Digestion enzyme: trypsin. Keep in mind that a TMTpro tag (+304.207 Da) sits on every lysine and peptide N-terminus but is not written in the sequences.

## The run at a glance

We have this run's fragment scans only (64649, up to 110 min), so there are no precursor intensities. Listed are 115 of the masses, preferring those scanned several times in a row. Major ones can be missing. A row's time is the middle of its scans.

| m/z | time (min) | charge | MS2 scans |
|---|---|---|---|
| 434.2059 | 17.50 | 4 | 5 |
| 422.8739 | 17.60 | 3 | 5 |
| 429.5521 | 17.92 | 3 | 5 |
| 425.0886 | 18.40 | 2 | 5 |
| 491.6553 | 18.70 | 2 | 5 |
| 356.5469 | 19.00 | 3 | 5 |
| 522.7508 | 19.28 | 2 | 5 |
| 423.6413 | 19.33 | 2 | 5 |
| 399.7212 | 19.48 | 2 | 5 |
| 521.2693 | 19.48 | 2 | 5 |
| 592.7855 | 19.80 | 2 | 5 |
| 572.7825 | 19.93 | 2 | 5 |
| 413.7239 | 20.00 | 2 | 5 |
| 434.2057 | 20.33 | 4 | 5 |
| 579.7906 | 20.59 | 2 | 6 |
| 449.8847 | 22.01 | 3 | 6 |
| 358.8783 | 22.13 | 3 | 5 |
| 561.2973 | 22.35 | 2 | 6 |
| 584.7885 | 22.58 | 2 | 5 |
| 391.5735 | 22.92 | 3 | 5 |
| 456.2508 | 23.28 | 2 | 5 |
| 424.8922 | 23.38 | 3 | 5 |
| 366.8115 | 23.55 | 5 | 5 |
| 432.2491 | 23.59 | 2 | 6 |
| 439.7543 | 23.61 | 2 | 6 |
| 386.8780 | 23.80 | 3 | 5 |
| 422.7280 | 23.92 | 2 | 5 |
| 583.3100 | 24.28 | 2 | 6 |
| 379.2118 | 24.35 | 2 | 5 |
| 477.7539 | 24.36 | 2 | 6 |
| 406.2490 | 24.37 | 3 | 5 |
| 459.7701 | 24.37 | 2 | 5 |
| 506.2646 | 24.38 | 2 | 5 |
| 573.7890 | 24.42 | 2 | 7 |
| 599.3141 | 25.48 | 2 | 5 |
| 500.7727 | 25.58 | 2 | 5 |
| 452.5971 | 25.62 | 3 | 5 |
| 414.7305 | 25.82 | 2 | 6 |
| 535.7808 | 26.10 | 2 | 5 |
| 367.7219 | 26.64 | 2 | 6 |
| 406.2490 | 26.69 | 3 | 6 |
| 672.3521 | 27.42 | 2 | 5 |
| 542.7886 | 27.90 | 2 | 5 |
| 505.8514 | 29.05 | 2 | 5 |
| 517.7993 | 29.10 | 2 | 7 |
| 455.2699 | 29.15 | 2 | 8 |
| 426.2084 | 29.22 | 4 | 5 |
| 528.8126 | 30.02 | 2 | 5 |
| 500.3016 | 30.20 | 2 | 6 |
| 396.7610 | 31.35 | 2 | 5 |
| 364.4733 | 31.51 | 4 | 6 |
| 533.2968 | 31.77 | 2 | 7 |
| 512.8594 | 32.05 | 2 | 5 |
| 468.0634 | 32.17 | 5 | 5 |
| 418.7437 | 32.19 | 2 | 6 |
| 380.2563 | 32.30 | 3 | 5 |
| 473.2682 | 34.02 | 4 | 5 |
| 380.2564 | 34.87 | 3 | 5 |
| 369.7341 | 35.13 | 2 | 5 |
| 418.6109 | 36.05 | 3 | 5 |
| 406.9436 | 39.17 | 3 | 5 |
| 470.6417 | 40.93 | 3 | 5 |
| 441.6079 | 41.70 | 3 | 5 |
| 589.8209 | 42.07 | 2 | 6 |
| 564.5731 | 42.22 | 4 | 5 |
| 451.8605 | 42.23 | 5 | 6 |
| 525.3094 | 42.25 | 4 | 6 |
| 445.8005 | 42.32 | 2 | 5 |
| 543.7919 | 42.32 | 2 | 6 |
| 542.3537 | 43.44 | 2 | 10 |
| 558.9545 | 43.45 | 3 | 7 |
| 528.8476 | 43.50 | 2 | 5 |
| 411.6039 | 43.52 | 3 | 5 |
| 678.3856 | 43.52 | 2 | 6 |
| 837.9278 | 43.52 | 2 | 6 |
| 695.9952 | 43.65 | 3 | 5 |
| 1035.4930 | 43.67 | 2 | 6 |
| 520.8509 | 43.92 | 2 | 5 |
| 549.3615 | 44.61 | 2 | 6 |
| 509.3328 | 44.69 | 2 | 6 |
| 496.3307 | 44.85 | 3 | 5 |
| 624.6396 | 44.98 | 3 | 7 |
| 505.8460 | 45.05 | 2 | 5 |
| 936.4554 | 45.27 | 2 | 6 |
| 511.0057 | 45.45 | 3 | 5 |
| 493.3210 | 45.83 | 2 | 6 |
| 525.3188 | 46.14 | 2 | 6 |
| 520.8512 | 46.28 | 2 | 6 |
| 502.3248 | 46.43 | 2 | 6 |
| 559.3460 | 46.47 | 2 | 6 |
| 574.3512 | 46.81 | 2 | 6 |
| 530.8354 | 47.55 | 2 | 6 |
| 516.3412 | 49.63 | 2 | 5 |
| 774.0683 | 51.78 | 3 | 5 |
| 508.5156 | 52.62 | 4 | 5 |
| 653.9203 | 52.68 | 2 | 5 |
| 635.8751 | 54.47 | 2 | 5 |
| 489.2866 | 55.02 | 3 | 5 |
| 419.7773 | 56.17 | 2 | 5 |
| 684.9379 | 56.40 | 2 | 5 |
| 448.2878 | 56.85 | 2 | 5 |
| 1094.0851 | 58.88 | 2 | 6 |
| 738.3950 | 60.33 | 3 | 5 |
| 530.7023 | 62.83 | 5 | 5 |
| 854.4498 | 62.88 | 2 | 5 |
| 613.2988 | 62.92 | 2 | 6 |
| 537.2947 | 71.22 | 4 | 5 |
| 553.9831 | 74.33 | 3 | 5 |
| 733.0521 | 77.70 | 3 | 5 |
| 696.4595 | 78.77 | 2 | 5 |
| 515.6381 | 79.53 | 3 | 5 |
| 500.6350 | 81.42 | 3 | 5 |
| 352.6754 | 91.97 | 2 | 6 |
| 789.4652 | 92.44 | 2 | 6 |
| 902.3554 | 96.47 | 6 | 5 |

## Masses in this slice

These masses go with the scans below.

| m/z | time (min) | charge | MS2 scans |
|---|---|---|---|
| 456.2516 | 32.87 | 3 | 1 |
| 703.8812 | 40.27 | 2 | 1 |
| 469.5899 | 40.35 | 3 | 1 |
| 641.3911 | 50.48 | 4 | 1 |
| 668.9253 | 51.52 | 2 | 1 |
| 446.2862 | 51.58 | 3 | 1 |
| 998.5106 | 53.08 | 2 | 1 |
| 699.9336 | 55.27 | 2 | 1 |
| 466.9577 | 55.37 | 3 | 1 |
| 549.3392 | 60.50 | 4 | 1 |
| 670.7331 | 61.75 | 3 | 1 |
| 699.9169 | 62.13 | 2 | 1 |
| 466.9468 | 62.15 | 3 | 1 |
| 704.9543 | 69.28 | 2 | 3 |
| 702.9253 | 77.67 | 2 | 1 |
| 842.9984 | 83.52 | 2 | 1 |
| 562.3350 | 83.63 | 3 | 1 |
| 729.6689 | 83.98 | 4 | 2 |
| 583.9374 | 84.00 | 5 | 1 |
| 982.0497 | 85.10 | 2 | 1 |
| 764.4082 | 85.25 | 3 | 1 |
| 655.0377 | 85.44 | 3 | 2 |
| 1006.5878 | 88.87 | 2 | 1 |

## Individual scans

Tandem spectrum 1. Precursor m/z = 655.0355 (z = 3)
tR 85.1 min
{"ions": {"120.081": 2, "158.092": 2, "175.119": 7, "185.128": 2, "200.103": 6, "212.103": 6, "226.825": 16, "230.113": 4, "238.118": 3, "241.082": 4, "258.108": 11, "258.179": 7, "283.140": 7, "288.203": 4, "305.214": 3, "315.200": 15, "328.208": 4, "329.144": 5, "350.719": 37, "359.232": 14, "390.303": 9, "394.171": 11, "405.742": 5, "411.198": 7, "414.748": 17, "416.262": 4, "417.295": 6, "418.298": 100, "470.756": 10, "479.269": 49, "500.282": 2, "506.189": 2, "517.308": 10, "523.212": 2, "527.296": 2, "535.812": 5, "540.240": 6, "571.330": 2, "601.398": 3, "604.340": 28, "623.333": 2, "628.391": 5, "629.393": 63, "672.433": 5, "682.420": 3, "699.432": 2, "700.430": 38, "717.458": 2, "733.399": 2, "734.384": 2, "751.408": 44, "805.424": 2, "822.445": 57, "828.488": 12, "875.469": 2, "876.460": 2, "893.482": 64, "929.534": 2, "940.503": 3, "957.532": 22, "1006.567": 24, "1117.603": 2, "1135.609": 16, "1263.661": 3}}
ID: LPNAQELAAFSTQLR
Conf.: 99%
Peak identities: 120.081 immonium F, 158.092 y1-NH3, 175.119 y1, 185.128 internal LA, 200.103 internal AQ, 212.103 internal PN, 230.113 internal TQ, 258.108 internal QE, 283.140 internal PNA, 288.203 y2, 305.214 cleaved tag, 329.144 internal AQE, 390.303 a1, 411.198 internal PNAQ, 416.262 y3, 418.298 b1, 500.282 y4-NH3, 517.308 y4, 540.240 internal PNAQE, 601.398 a3, 604.340 y5, 623.333 y11-H2O++, 629.393 b3, 672.433 a4, 682.420 b4-H2O, 700.430 b4, 733.399 y6-H2O, 734.384 y6-NH3, 751.408 y6, 805.424 y7-NH3, 822.445 y7, 828.488 b5, 875.469 y8-H2O, 876.460 y8-NH3, 893.482 y8, 929.534 a6, 940.503 b6-NH3, 957.532 b6, 1006.567 y9, 1117.603 y10-H2O, 1135.609 y10, 1263.661 y11

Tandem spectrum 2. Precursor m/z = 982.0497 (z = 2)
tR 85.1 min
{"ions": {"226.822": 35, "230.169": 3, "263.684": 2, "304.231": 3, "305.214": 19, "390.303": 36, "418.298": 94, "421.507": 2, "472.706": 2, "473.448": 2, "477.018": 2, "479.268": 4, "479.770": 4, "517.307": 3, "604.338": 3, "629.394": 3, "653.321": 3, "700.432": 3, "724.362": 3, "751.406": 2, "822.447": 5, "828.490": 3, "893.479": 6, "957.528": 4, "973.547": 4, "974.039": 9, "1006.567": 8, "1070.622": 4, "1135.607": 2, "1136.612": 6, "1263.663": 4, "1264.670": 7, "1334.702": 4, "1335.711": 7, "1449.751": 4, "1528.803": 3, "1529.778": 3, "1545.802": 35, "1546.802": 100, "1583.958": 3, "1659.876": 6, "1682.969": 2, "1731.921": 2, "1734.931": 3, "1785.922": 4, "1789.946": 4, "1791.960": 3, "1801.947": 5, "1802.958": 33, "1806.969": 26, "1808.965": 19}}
The same neutral mass as scan 1, at another charge and at about the same time. Recurring here: that scan's y4, y5, y6, y7, y8, y9, y10 and y11.
ID: LPNAQELAAFSTQLR
Conf.: 99%
Peak identities: 305.214 cleaved tag, 390.303 a1, 418.298 b1, 517.307 y4, 604.338 y5, 629.394 b3, 653.321 internal PNAQEL, 700.432 b4, 751.406 y6, 822.447 y7, 828.490 b5, 893.479 y8, 957.528 b6, 973.547 parent-NH3++, 1006.567 y9, 1070.622 b7, 1135.607 y10, 1263.663 y11, 1334.702 y12, 1545.802 y14

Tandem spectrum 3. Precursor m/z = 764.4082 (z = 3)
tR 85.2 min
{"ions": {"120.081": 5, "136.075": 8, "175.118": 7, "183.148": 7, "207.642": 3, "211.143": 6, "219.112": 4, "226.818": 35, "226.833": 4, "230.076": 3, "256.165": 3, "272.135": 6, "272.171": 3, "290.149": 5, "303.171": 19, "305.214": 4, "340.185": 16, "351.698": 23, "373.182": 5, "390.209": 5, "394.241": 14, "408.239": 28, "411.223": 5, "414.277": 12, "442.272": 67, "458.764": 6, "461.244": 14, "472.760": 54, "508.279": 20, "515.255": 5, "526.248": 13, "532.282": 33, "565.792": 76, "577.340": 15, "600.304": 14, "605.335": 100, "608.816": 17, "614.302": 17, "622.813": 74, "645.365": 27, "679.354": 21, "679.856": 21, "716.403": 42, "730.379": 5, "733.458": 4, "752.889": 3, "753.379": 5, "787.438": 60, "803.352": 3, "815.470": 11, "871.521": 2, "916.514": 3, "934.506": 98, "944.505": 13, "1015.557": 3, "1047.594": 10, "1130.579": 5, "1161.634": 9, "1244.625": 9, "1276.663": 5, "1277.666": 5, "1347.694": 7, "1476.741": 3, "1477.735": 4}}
ID: HYPLEADNIFAAIAATNR
Conf.: 99%
Peak identities: 120.081 immonium F, 136.075 immonium Y, 175.118 y1, 183.148 internal PL-CO, 211.143 internal PL, 219.112 internal FA, 230.076 internal DN, 256.165 internal AAI, 272.135 y2-NH3, 290.149 internal FAA, 303.171 b2++, 305.214 cleaved tag, 340.185 internal PLE, 351.698 b3++, 373.182 y3-NH3, 390.209 y3, 408.239 b4++, 411.223 internal PLEA, 414.277 a1, 442.272 b1, 461.244 y4, 472.760 b5++, 508.279 b6++, 515.255 y5-NH3, 526.248 internal PLEAD, 532.282 y5, 565.792 b7++, 577.340 a2, 605.335 b2, 614.302 b8-NH3++, 622.813 b8++, 645.365 y6, 679.354 b9++, 679.856 b9++ 13C, 716.403 y7, 752.889 b10++, 787.438 y8, 815.470 b4, 916.514 a5, 934.506 y9, 944.505 b5, 1015.557 b6, 1047.594 y10, 1130.579 b7, 1161.634 y11, 1244.625 b8, 1276.663 y12, 1277.666 y12 13C, 1347.694 y13, 1476.741 y14, 1477.735 y14 13C

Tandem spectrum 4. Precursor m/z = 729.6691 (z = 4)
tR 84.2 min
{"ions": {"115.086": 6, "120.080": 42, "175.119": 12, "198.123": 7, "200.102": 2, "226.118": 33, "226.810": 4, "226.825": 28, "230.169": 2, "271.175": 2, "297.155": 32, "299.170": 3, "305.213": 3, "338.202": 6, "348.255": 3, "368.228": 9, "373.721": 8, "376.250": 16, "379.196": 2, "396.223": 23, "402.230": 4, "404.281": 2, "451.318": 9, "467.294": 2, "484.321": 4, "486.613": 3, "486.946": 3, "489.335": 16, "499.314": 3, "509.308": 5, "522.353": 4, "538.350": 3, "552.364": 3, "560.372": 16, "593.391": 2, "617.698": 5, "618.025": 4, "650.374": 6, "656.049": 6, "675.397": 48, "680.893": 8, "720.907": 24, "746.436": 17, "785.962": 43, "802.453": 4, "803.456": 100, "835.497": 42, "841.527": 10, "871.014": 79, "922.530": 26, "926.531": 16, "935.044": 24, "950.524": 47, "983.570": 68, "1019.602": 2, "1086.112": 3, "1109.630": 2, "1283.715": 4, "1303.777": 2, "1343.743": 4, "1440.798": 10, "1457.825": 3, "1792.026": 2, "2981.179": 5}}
ID: ALADAGFPQAVIPPHERPFIPVLR
Conf.: 99%
Peak identities: 120.080 immonium F, 175.119 y1, 198.123 internal PQ-CO, 200.102 internal QA, 226.118 internal PQ, 271.175 y2-NH3, 297.155 internal PQA, 299.170 internal QAV, 305.213 cleaved tag, 348.255 a1, 376.250 b1, 396.223 internal PQAV, 467.294 y4-NH3, 484.321 y4, 486.613 y12+++, 486.946 y12+++ 13C, 489.335 b2, 499.314 y8++, 509.308 internal PQAVI, 560.372 b3, 656.049 y17+++, 675.397 b4, 680.893 y11++, 720.907 y12-NH3++, 746.436 b5, 785.962 y13++, 803.456 b6, 835.497 y14++, 841.527 y7, 871.014 y15++, 922.530 a7, 926.531 y16-NH3++, 935.044 y16++, 950.524 b7, 983.570 y17++, 1343.743 y11-NH3, 1457.825 y12

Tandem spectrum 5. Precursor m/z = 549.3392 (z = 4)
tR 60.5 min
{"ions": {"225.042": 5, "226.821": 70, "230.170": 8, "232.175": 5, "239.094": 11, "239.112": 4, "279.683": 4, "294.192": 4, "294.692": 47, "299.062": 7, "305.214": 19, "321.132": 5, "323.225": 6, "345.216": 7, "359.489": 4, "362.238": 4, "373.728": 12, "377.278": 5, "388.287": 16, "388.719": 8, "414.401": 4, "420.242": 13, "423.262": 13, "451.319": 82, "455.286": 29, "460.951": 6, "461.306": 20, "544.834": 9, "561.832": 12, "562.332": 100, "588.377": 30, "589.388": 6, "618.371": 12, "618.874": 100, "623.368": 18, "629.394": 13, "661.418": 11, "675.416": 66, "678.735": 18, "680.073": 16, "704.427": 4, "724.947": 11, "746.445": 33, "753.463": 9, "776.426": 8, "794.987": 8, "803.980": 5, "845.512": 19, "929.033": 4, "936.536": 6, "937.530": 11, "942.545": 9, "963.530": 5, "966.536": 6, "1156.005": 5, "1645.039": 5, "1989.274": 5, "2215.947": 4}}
ID: DGKVDLIVGTHK
Conf.: 75%
Alternatives: DGKVDIIVGTHK (25%)
The I/L forms fit the peaks equally well.
Peak identities for the first candidate: 239.112 internal TH, 294.692 y2++, 305.214 cleaved tag, 345.216 y3++, 373.728 y4++, 420.242 b1, 423.262 y5++, 451.319 y1, 455.286 b3++, 544.834 parent-H2O++++, 562.332 b5++, 588.377 y2, 618.874 b6++, 675.416 b7++, 704.427 internal GKVD, 724.947 b8++, 746.445 y4, 753.463 b9++, 794.987 b10-H2O++, 803.980 b10++, 845.512 y5

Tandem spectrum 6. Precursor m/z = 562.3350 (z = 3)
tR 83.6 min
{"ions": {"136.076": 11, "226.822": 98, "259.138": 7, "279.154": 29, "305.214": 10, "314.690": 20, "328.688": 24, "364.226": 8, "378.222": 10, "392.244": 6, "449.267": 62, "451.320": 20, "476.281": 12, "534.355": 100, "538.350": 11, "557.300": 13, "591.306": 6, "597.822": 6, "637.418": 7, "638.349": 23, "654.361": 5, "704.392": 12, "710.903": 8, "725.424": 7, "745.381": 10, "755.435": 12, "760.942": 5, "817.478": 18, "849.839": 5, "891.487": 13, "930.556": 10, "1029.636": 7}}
ID: HDVVILLDSITR
Conf.: 99%
Peak identities: 259.138 y2-NH3, 279.154 b2++, 305.214 cleaved tag, 328.688 b3++, 378.222 b4++, 476.281 y4, 557.300 b2, 591.306 y5, 704.392 y6, 755.435 b4, 817.478 y7, 930.556 y8, 1029.636 y9

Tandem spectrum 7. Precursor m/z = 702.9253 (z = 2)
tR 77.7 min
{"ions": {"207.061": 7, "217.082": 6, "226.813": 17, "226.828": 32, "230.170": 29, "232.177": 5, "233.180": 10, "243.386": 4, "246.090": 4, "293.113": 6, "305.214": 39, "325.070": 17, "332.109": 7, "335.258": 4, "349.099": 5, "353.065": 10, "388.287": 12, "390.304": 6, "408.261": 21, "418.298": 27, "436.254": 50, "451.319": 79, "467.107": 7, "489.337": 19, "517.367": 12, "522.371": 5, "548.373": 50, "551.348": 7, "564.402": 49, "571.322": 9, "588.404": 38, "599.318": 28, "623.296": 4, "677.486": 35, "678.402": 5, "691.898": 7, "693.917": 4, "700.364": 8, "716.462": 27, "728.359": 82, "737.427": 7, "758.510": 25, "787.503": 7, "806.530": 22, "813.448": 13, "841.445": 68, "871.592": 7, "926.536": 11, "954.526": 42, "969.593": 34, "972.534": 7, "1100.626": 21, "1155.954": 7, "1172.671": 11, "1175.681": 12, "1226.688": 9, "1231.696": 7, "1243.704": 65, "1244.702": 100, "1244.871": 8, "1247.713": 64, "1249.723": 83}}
ID: none found

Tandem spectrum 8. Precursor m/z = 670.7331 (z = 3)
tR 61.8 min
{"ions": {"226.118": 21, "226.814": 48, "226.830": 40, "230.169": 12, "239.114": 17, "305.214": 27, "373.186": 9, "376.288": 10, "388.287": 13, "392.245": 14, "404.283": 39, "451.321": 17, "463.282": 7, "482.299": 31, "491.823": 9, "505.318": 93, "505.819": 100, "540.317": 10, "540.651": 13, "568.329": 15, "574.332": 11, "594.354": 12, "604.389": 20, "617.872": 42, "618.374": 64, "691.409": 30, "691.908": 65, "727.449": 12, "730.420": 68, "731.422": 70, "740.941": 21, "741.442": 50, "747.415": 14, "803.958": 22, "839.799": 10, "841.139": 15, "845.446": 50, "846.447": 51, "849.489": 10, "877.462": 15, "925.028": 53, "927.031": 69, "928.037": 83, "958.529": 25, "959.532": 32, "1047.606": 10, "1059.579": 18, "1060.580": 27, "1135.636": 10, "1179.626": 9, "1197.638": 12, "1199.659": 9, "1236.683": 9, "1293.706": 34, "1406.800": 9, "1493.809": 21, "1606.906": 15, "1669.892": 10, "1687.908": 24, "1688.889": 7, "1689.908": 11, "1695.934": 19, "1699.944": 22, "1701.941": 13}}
ID: VISIGTGDNEKLR
Conf.: 90%
Peak identities: 305.214 cleaved tag, 376.288 a1, 404.283 b1, 482.299 y5++, 568.329 y7++, 747.415 y11++, 803.958 y12++, 1047.606 b8, 1135.636 y7, 1236.683 y8, 1293.706 y9, 1406.800 y10, 1493.809 y11, 1606.906 y12

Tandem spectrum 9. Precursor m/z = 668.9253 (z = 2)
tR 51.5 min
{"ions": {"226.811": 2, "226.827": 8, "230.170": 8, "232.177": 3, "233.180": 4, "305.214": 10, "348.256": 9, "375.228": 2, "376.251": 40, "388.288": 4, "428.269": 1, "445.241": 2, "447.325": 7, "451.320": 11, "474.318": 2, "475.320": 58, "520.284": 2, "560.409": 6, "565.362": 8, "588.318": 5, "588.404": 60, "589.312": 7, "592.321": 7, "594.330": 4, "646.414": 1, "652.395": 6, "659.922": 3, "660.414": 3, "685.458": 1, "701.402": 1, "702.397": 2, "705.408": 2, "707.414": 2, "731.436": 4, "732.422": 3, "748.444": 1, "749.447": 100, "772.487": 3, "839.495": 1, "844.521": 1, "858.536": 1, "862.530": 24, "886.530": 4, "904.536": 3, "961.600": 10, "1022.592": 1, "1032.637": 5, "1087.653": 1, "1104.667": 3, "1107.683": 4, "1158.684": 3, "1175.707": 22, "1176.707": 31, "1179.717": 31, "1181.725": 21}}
ID: AVLPSNK
Conf.: 99%
Peak identities: 305.214 cleaved tag, 348.256 a1, 375.228 y4++, 376.251 b1, 447.325 a2, 451.320 y1, 475.320 b2, 560.409 a3, 565.362 y2, 588.404 b3, 652.395 y3, 659.922 parent-H2O++, 660.414 parent-NH3++, 685.458 b4, 731.436 y4-H2O, 732.422 y4-NH3, 749.447 y4, 772.487 b5, 844.521 y5-H2O, 858.536 a6, 862.530 y5, 886.530 b6, 961.600 y6

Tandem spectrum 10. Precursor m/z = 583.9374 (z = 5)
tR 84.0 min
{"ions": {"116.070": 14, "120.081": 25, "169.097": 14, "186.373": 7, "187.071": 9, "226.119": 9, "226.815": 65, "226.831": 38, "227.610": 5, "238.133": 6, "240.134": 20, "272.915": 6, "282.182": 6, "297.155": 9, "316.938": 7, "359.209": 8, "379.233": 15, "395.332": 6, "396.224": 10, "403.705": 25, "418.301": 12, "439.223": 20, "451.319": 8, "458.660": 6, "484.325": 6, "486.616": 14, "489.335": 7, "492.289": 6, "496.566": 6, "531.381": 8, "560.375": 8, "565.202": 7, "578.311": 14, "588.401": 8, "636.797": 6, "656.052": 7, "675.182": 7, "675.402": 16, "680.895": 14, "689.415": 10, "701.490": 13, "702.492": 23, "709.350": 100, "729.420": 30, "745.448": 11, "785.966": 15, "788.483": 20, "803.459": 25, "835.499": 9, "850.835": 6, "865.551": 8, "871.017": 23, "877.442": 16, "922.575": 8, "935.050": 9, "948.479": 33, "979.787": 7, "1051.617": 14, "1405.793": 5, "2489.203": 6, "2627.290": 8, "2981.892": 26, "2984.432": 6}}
Same neutral mass as scan 4, in a different charge state and at about the same time. The peaks in common include scan 4's y4, y11++, y12+++, y13++, y14++, y15++, y16++ and y17+++.
ID: ALADAGFPQAVIPPHERPFIPVLR
Conf.: 98%
Peak identities: 120.081 immonium F, 297.155 internal PQA, 396.224 internal PQAV, 484.325 y4, 486.616 y12+++, 489.335 b2, 560.375 b3, 656.052 y17+++, 675.402 b4, 680.895 y11++, 729.420 y12++, 785.966 y13++, 803.459 b6, 835.499 y14++, 871.017 y15++, 935.050 y16++

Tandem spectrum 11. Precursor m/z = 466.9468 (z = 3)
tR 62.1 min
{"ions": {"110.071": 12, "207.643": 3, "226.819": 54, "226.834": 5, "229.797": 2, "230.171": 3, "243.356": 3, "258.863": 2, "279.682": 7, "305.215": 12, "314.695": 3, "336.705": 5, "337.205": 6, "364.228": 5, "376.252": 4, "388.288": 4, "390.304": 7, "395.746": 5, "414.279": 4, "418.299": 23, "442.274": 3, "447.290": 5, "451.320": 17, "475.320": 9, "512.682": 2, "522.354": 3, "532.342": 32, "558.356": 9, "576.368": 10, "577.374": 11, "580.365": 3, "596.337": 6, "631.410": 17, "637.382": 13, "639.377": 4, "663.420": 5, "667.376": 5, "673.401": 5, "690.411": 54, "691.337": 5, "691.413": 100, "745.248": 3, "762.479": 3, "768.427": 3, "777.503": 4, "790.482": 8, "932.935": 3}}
ID: LNVMGEK
Conf.: 99%
Peak identities: 305.215 cleaved tag, 390.304 a1, 418.299 b1, 451.320 y1, 532.342 b2, 580.365 y2, 631.410 b3, 637.382 y3, 768.427 y4

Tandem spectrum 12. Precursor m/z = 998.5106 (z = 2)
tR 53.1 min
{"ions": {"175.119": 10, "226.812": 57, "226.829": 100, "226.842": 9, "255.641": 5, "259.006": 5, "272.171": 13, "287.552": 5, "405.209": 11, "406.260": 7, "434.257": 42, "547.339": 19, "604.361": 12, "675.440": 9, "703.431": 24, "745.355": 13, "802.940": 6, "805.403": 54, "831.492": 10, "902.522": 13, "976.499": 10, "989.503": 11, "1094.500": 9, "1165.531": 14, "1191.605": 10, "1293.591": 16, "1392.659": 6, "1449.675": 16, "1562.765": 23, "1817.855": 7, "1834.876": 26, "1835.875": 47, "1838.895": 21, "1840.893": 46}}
ID: ELGVQASSDTIGETER
Conf.: 99%
Peak identities: 175.119 y1, 405.209 y3, 406.260 a1, 434.257 b1, 547.339 b2, 604.361 b3, 675.440 a4, 703.431 b4, 805.403 y7, 831.492 b5, 902.522 b6, 989.503 parent-H2O++, 1094.500 y10, 1165.531 y11, 1191.605 b9, 1293.591 y12, 1392.659 y13, 1449.675 y14, 1562.765 y15

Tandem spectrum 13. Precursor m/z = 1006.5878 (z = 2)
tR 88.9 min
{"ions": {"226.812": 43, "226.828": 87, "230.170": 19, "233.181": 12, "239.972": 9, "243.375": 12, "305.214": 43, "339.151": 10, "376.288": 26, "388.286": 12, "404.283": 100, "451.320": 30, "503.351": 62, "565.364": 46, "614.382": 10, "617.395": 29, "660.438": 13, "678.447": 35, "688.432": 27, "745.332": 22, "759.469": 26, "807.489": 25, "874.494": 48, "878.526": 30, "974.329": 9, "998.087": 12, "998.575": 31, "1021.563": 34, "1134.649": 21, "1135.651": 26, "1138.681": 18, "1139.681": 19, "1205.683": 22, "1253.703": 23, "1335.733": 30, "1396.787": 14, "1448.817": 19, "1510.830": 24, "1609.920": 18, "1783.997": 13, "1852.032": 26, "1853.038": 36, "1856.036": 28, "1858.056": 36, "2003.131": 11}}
ID: VVNAADFLAELNK
Conf.: 99%
Peak identities: 305.214 cleaved tag, 376.288 a1, 404.283 b1, 451.320 y1, 503.351 b2, 565.364 y2, 617.395 b3, 660.438 y3-H2O, 678.447 y3, 688.432 b4, 759.469 b5, 807.489 y4, 874.494 b6, 878.526 y5, 1021.563 b7, 1134.649 b8, 1135.651 b8 13C, 1138.681 y7, 1139.681 y7 13C, 1205.683 b9, 1253.703 y8

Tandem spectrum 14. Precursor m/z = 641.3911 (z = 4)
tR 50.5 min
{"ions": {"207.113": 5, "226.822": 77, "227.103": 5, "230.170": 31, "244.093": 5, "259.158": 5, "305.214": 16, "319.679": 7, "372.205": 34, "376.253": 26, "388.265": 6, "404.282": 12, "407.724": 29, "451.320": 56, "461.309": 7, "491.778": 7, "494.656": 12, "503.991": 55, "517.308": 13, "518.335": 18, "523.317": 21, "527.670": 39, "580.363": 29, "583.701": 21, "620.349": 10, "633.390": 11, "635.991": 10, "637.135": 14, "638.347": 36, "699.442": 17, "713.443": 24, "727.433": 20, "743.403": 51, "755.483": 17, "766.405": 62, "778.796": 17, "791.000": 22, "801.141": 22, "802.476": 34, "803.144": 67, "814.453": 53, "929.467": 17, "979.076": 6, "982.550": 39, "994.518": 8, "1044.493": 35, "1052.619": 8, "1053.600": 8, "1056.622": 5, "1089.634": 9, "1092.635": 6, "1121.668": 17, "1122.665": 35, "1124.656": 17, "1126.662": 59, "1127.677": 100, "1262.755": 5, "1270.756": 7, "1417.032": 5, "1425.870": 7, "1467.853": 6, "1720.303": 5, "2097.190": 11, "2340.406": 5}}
ID: PKKNEAPASFEK
Conf.: 98%
Peak identities: 305.214 cleaved tag, 451.320 y1, 491.778 y6++, 503.991 b5+++, 527.670 b6+++, 580.363 y2, 583.701 b8+++, 637.135 parent-NH3++++, 727.433 y3, 755.483 b5++, 791.000 b6++, 982.550 y6, 1053.600 y7, 1056.622 b11++

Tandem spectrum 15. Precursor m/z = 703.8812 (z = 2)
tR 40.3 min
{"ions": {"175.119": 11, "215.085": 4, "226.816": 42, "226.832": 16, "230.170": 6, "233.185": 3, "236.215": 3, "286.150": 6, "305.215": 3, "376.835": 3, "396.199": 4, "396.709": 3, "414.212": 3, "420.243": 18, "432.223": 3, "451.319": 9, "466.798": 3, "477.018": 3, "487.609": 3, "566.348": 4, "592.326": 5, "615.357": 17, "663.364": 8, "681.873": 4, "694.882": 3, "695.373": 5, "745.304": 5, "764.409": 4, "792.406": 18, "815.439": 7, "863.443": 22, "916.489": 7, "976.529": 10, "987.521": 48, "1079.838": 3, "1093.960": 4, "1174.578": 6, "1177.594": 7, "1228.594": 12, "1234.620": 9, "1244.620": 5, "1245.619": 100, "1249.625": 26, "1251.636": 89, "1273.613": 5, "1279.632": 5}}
ID: DATAEALQQR
Conf.: 99%
Peak identities: 175.119 y1, 286.150 y2-NH3, 305.215 cleaved tag, 414.212 y3-NH3, 420.243 b1, 592.326 b3, 615.357 y5, 663.364 b4, 694.882 parent-H2O++, 695.373 parent-NH3++, 764.409 a5, 792.406 b5, 815.439 y7, 863.443 b6, 916.489 y8, 976.529 b7, 987.521 y9

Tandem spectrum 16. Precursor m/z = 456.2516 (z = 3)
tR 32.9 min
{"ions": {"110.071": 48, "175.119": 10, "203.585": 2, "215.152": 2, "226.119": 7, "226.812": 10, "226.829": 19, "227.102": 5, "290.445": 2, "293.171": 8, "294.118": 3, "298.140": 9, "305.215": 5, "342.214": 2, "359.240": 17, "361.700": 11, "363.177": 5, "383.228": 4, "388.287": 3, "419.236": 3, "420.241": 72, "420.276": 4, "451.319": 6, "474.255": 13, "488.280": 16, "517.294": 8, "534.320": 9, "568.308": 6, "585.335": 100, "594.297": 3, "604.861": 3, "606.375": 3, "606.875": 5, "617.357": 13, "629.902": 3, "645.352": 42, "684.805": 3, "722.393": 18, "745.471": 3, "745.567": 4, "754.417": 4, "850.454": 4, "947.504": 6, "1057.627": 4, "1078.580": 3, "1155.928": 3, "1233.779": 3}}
ID: DPQHPEALR
Conf.: 99%
Peak identities: 110.071 immonium H, 175.119 y1, 226.119 internal PQ, 227.102 internal PE, 293.171 y5++, 298.140 internal PEA, 305.215 cleaved tag, 342.214 y3-NH3, 359.240 y3, 361.700 y6++, 363.177 internal PQH, 420.241 b1, 474.255 y8++, 488.280 y4, 517.294 b2, 568.308 y5-NH3, 585.335 y5, 617.357 a3, 645.352 b3, 722.393 y6, 850.454 y7, 947.504 y8

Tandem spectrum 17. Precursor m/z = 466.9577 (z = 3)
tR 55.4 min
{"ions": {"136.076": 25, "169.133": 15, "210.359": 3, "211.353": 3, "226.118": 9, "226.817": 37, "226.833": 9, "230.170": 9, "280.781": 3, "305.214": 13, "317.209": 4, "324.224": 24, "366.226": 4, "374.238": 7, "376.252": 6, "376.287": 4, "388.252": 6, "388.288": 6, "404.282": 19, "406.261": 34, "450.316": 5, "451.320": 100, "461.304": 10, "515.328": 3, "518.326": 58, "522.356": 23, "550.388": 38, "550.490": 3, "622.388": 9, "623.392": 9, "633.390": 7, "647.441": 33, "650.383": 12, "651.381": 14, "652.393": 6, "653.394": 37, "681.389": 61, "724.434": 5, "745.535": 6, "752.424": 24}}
ID: VGGYAPVK
Conf.: 99%
Peak identities: 136.076 immonium Y, 305.214 cleaved tag, 324.224 y3++, 376.287 a1, 404.282 b1, 451.320 y1, 461.304 b2, 518.326 b3, 550.388 y2, 647.441 y3, 653.394 a4, 681.389 b4, 724.434 a5, 752.424 b5

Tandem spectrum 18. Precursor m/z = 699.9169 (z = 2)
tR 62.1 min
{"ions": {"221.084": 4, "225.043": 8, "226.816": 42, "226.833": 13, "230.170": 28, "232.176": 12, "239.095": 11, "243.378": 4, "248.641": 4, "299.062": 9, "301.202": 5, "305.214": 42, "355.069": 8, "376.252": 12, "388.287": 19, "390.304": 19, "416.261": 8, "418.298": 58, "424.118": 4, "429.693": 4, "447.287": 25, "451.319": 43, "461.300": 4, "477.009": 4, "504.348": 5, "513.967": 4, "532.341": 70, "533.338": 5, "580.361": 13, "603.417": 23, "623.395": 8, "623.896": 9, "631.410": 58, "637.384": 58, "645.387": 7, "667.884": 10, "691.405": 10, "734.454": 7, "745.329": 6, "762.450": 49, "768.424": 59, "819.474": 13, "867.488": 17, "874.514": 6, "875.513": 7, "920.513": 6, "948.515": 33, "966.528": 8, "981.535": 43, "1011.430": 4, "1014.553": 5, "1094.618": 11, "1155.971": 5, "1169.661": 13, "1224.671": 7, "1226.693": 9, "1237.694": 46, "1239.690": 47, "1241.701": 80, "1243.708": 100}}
The same neutral mass as scan 11, at another charge and at about the same time. Recurring here: scan 11's b1, b2, b3, y1, y2, y3 and y4.
ID: LNVMGEK
Conf.: 99%
Peak identities: 305.214 cleaved tag, 390.304 a1, 418.298 b1, 451.319 y1, 504.348 a2, 532.341 b2, 580.361 y2, 603.417 a3, 631.410 b3, 637.384 y3, 691.405 parent-NH3++, 734.454 a4, 762.450 b4, 768.424 y4, 819.474 b5, 867.488 y5, 920.513 a6, 948.515 b6, 981.535 y6

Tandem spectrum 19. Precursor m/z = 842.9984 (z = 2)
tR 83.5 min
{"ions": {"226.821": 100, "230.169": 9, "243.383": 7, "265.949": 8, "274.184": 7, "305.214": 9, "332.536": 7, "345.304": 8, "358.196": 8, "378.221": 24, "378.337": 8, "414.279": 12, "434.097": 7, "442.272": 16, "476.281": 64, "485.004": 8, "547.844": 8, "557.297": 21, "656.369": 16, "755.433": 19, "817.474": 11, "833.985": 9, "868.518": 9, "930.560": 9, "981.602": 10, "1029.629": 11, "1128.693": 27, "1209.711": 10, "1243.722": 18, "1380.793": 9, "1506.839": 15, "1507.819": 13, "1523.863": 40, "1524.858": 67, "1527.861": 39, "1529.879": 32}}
The same neutral mass as scan 6, at another charge and at about the same time. Recurring here: scan 6's b2, b4, y4, y7, y8 and y9.
ID: HDVVILLDSITR
Conf.: 99%
Peak identities: 305.214 cleaved tag, 414.279 a1, 442.272 b1, 476.281 y4, 547.844 b7++, 557.297 b2, 656.369 b3, 755.433 b4, 817.474 y7, 833.985 parent-H2O++, 868.518 b5, 930.560 y8, 981.602 b6, 1029.629 y9, 1128.693 y10, 1209.711 b8, 1243.722 y11

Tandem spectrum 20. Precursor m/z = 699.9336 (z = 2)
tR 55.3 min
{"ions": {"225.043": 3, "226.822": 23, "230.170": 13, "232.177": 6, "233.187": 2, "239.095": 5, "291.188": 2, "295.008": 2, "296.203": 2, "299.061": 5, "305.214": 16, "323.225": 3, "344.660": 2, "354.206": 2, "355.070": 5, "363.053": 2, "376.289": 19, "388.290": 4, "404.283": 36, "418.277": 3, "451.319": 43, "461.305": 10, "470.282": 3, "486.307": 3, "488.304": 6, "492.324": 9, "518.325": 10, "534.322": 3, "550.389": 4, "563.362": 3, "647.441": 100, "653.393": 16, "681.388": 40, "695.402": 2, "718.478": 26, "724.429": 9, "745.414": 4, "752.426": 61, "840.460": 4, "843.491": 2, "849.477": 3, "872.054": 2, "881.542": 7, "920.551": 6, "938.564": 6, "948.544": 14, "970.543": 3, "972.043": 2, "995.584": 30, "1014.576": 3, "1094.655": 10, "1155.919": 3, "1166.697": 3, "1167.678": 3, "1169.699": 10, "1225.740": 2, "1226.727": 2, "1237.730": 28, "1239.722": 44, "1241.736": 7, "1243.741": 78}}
Same neutral mass as scan 17, in a different charge state and at about the same time. Shared peaks include that scan's b1, b2, b3, b4, b5, y1, y2 and y3.
ID: VGGYAPVK
Conf.: 99%
Peak identities: 305.214 cleaved tag, 376.289 a1, 404.283 b1, 451.319 y1, 461.305 b2, 518.325 b3, 550.389 y2, 647.441 y3, 653.393 a4, 681.388 b4, 718.478 y4, 724.429 a5, 752.426 b5, 849.477 b6, 881.542 y5, 920.551 a7, 938.564 y6, 948.544 b7, 995.584 y7

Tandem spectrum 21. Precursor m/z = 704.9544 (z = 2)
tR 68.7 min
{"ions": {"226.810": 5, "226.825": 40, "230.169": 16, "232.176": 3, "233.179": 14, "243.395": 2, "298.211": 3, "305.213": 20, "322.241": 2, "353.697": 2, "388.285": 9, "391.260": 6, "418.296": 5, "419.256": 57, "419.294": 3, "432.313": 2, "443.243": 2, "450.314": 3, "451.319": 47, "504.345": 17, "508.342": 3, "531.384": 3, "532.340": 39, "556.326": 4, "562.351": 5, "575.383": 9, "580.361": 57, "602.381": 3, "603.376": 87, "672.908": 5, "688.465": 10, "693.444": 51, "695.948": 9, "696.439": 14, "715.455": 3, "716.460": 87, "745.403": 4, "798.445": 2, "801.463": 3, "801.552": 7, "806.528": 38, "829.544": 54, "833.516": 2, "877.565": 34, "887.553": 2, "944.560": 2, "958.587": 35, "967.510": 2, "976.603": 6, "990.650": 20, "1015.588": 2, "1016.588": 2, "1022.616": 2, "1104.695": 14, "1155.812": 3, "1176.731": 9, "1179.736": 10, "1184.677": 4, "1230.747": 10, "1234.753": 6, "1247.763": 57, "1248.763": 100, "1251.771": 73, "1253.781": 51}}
ID: NLALIEK
Conf.: 98%
Peak identities: 298.211 internal LAL, 305.213 cleaved tag, 391.260 a1, 419.256 b1, 451.319 y1, 504.345 a2, 532.340 b2, 562.351 y2-H2O, 575.383 a3, 580.361 y2, 603.376 b3, 688.465 a4, 693.444 y3, 695.948 parent-H2O++, 696.439 parent-NH3++, 716.460 b4, 801.552 a5, 806.528 y4, 829.544 b5, 877.565 y5, 958.587 b6, 990.650 y6

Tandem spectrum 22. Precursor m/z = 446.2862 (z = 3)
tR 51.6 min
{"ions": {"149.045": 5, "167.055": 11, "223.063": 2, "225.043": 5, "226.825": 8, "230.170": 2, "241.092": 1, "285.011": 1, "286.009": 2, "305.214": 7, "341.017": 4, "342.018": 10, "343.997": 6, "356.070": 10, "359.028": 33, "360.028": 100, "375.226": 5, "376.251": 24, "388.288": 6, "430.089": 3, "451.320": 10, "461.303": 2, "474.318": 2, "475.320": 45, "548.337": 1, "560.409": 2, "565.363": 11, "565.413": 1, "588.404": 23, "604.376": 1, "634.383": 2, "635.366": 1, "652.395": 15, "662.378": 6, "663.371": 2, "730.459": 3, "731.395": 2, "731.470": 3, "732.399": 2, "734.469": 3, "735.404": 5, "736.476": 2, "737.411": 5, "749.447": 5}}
The same neutral mass as scan 9, at another charge and at about the same time. Shared peaks include that scan's b1, b2, b3, y1, y2, y3, y4 and y4++.
ID: AVLPSNK
Conf.: 99%
Peak identities: 305.214 cleaved tag, 375.226 y4++, 376.251 b1, 451.320 y1, 475.320 b2, 548.337 y2-NH3, 560.409 a3, 565.363 y2, 588.404 b3, 634.383 y3-H2O, 635.366 y3-NH3, 652.395 y3, 749.447 y4

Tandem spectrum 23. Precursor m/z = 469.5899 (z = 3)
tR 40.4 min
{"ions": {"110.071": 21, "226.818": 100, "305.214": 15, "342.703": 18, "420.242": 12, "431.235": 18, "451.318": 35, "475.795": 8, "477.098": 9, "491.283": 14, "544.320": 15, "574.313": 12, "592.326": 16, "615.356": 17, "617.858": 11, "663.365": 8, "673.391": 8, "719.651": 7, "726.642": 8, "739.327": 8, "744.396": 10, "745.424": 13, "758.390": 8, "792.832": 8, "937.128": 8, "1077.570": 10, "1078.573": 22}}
The same neutral mass as scan 15, at another charge and at about the same time. Recurring here: scan 15's b1, b3, b4 and y5.
ID: DATAEALQQR
Conf.: 99%
Peak identities: 305.214 cleaved tag, 420.242 b1, 431.235 y3, 491.283 b2, 544.320 y4, 574.313 b3-H2O, 592.326 b3, 615.356 y5, 663.365 b4, 744.396 y6

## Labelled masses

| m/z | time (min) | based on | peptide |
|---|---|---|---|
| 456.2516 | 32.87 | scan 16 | DPQHPEALR |
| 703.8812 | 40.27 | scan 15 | DATAEALQQR |
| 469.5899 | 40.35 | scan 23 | DATAEALQQR |
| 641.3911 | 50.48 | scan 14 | PKKNEAPASFEK |
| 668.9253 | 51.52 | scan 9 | AVLPSNK |
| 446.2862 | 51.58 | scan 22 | AVLPSNK |
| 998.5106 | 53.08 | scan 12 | ELGVQASSDTIGETER |
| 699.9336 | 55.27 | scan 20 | VGGYAPVK |
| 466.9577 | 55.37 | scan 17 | VGGYAPVK |
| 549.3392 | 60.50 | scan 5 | DGKVDLIVGTHK (I or L uncertain) |
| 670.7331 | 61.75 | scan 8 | VISIGTGDNEKLR |
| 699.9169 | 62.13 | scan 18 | LNVMGEK |
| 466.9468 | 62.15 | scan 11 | LNVMGEK |
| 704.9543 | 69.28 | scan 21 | NLALIEK |
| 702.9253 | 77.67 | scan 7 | unassigned |
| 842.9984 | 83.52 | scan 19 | HDVVILLDSITR |
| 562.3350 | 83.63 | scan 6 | HDVVILLDSITR |
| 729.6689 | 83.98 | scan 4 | ALADAGFPQAVIPPHERPFIPVLR |
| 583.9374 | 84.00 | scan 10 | ALADAGFPQAVIPPHERPFIPVLR |
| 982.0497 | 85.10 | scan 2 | LPNAQELAAFSTQLR |
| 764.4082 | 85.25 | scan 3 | HYPLEADNIFAAIAATNR |
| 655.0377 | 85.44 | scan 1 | LPNAQELAAFSTQLR |
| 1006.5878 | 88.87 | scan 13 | VVNAADFLAELNK |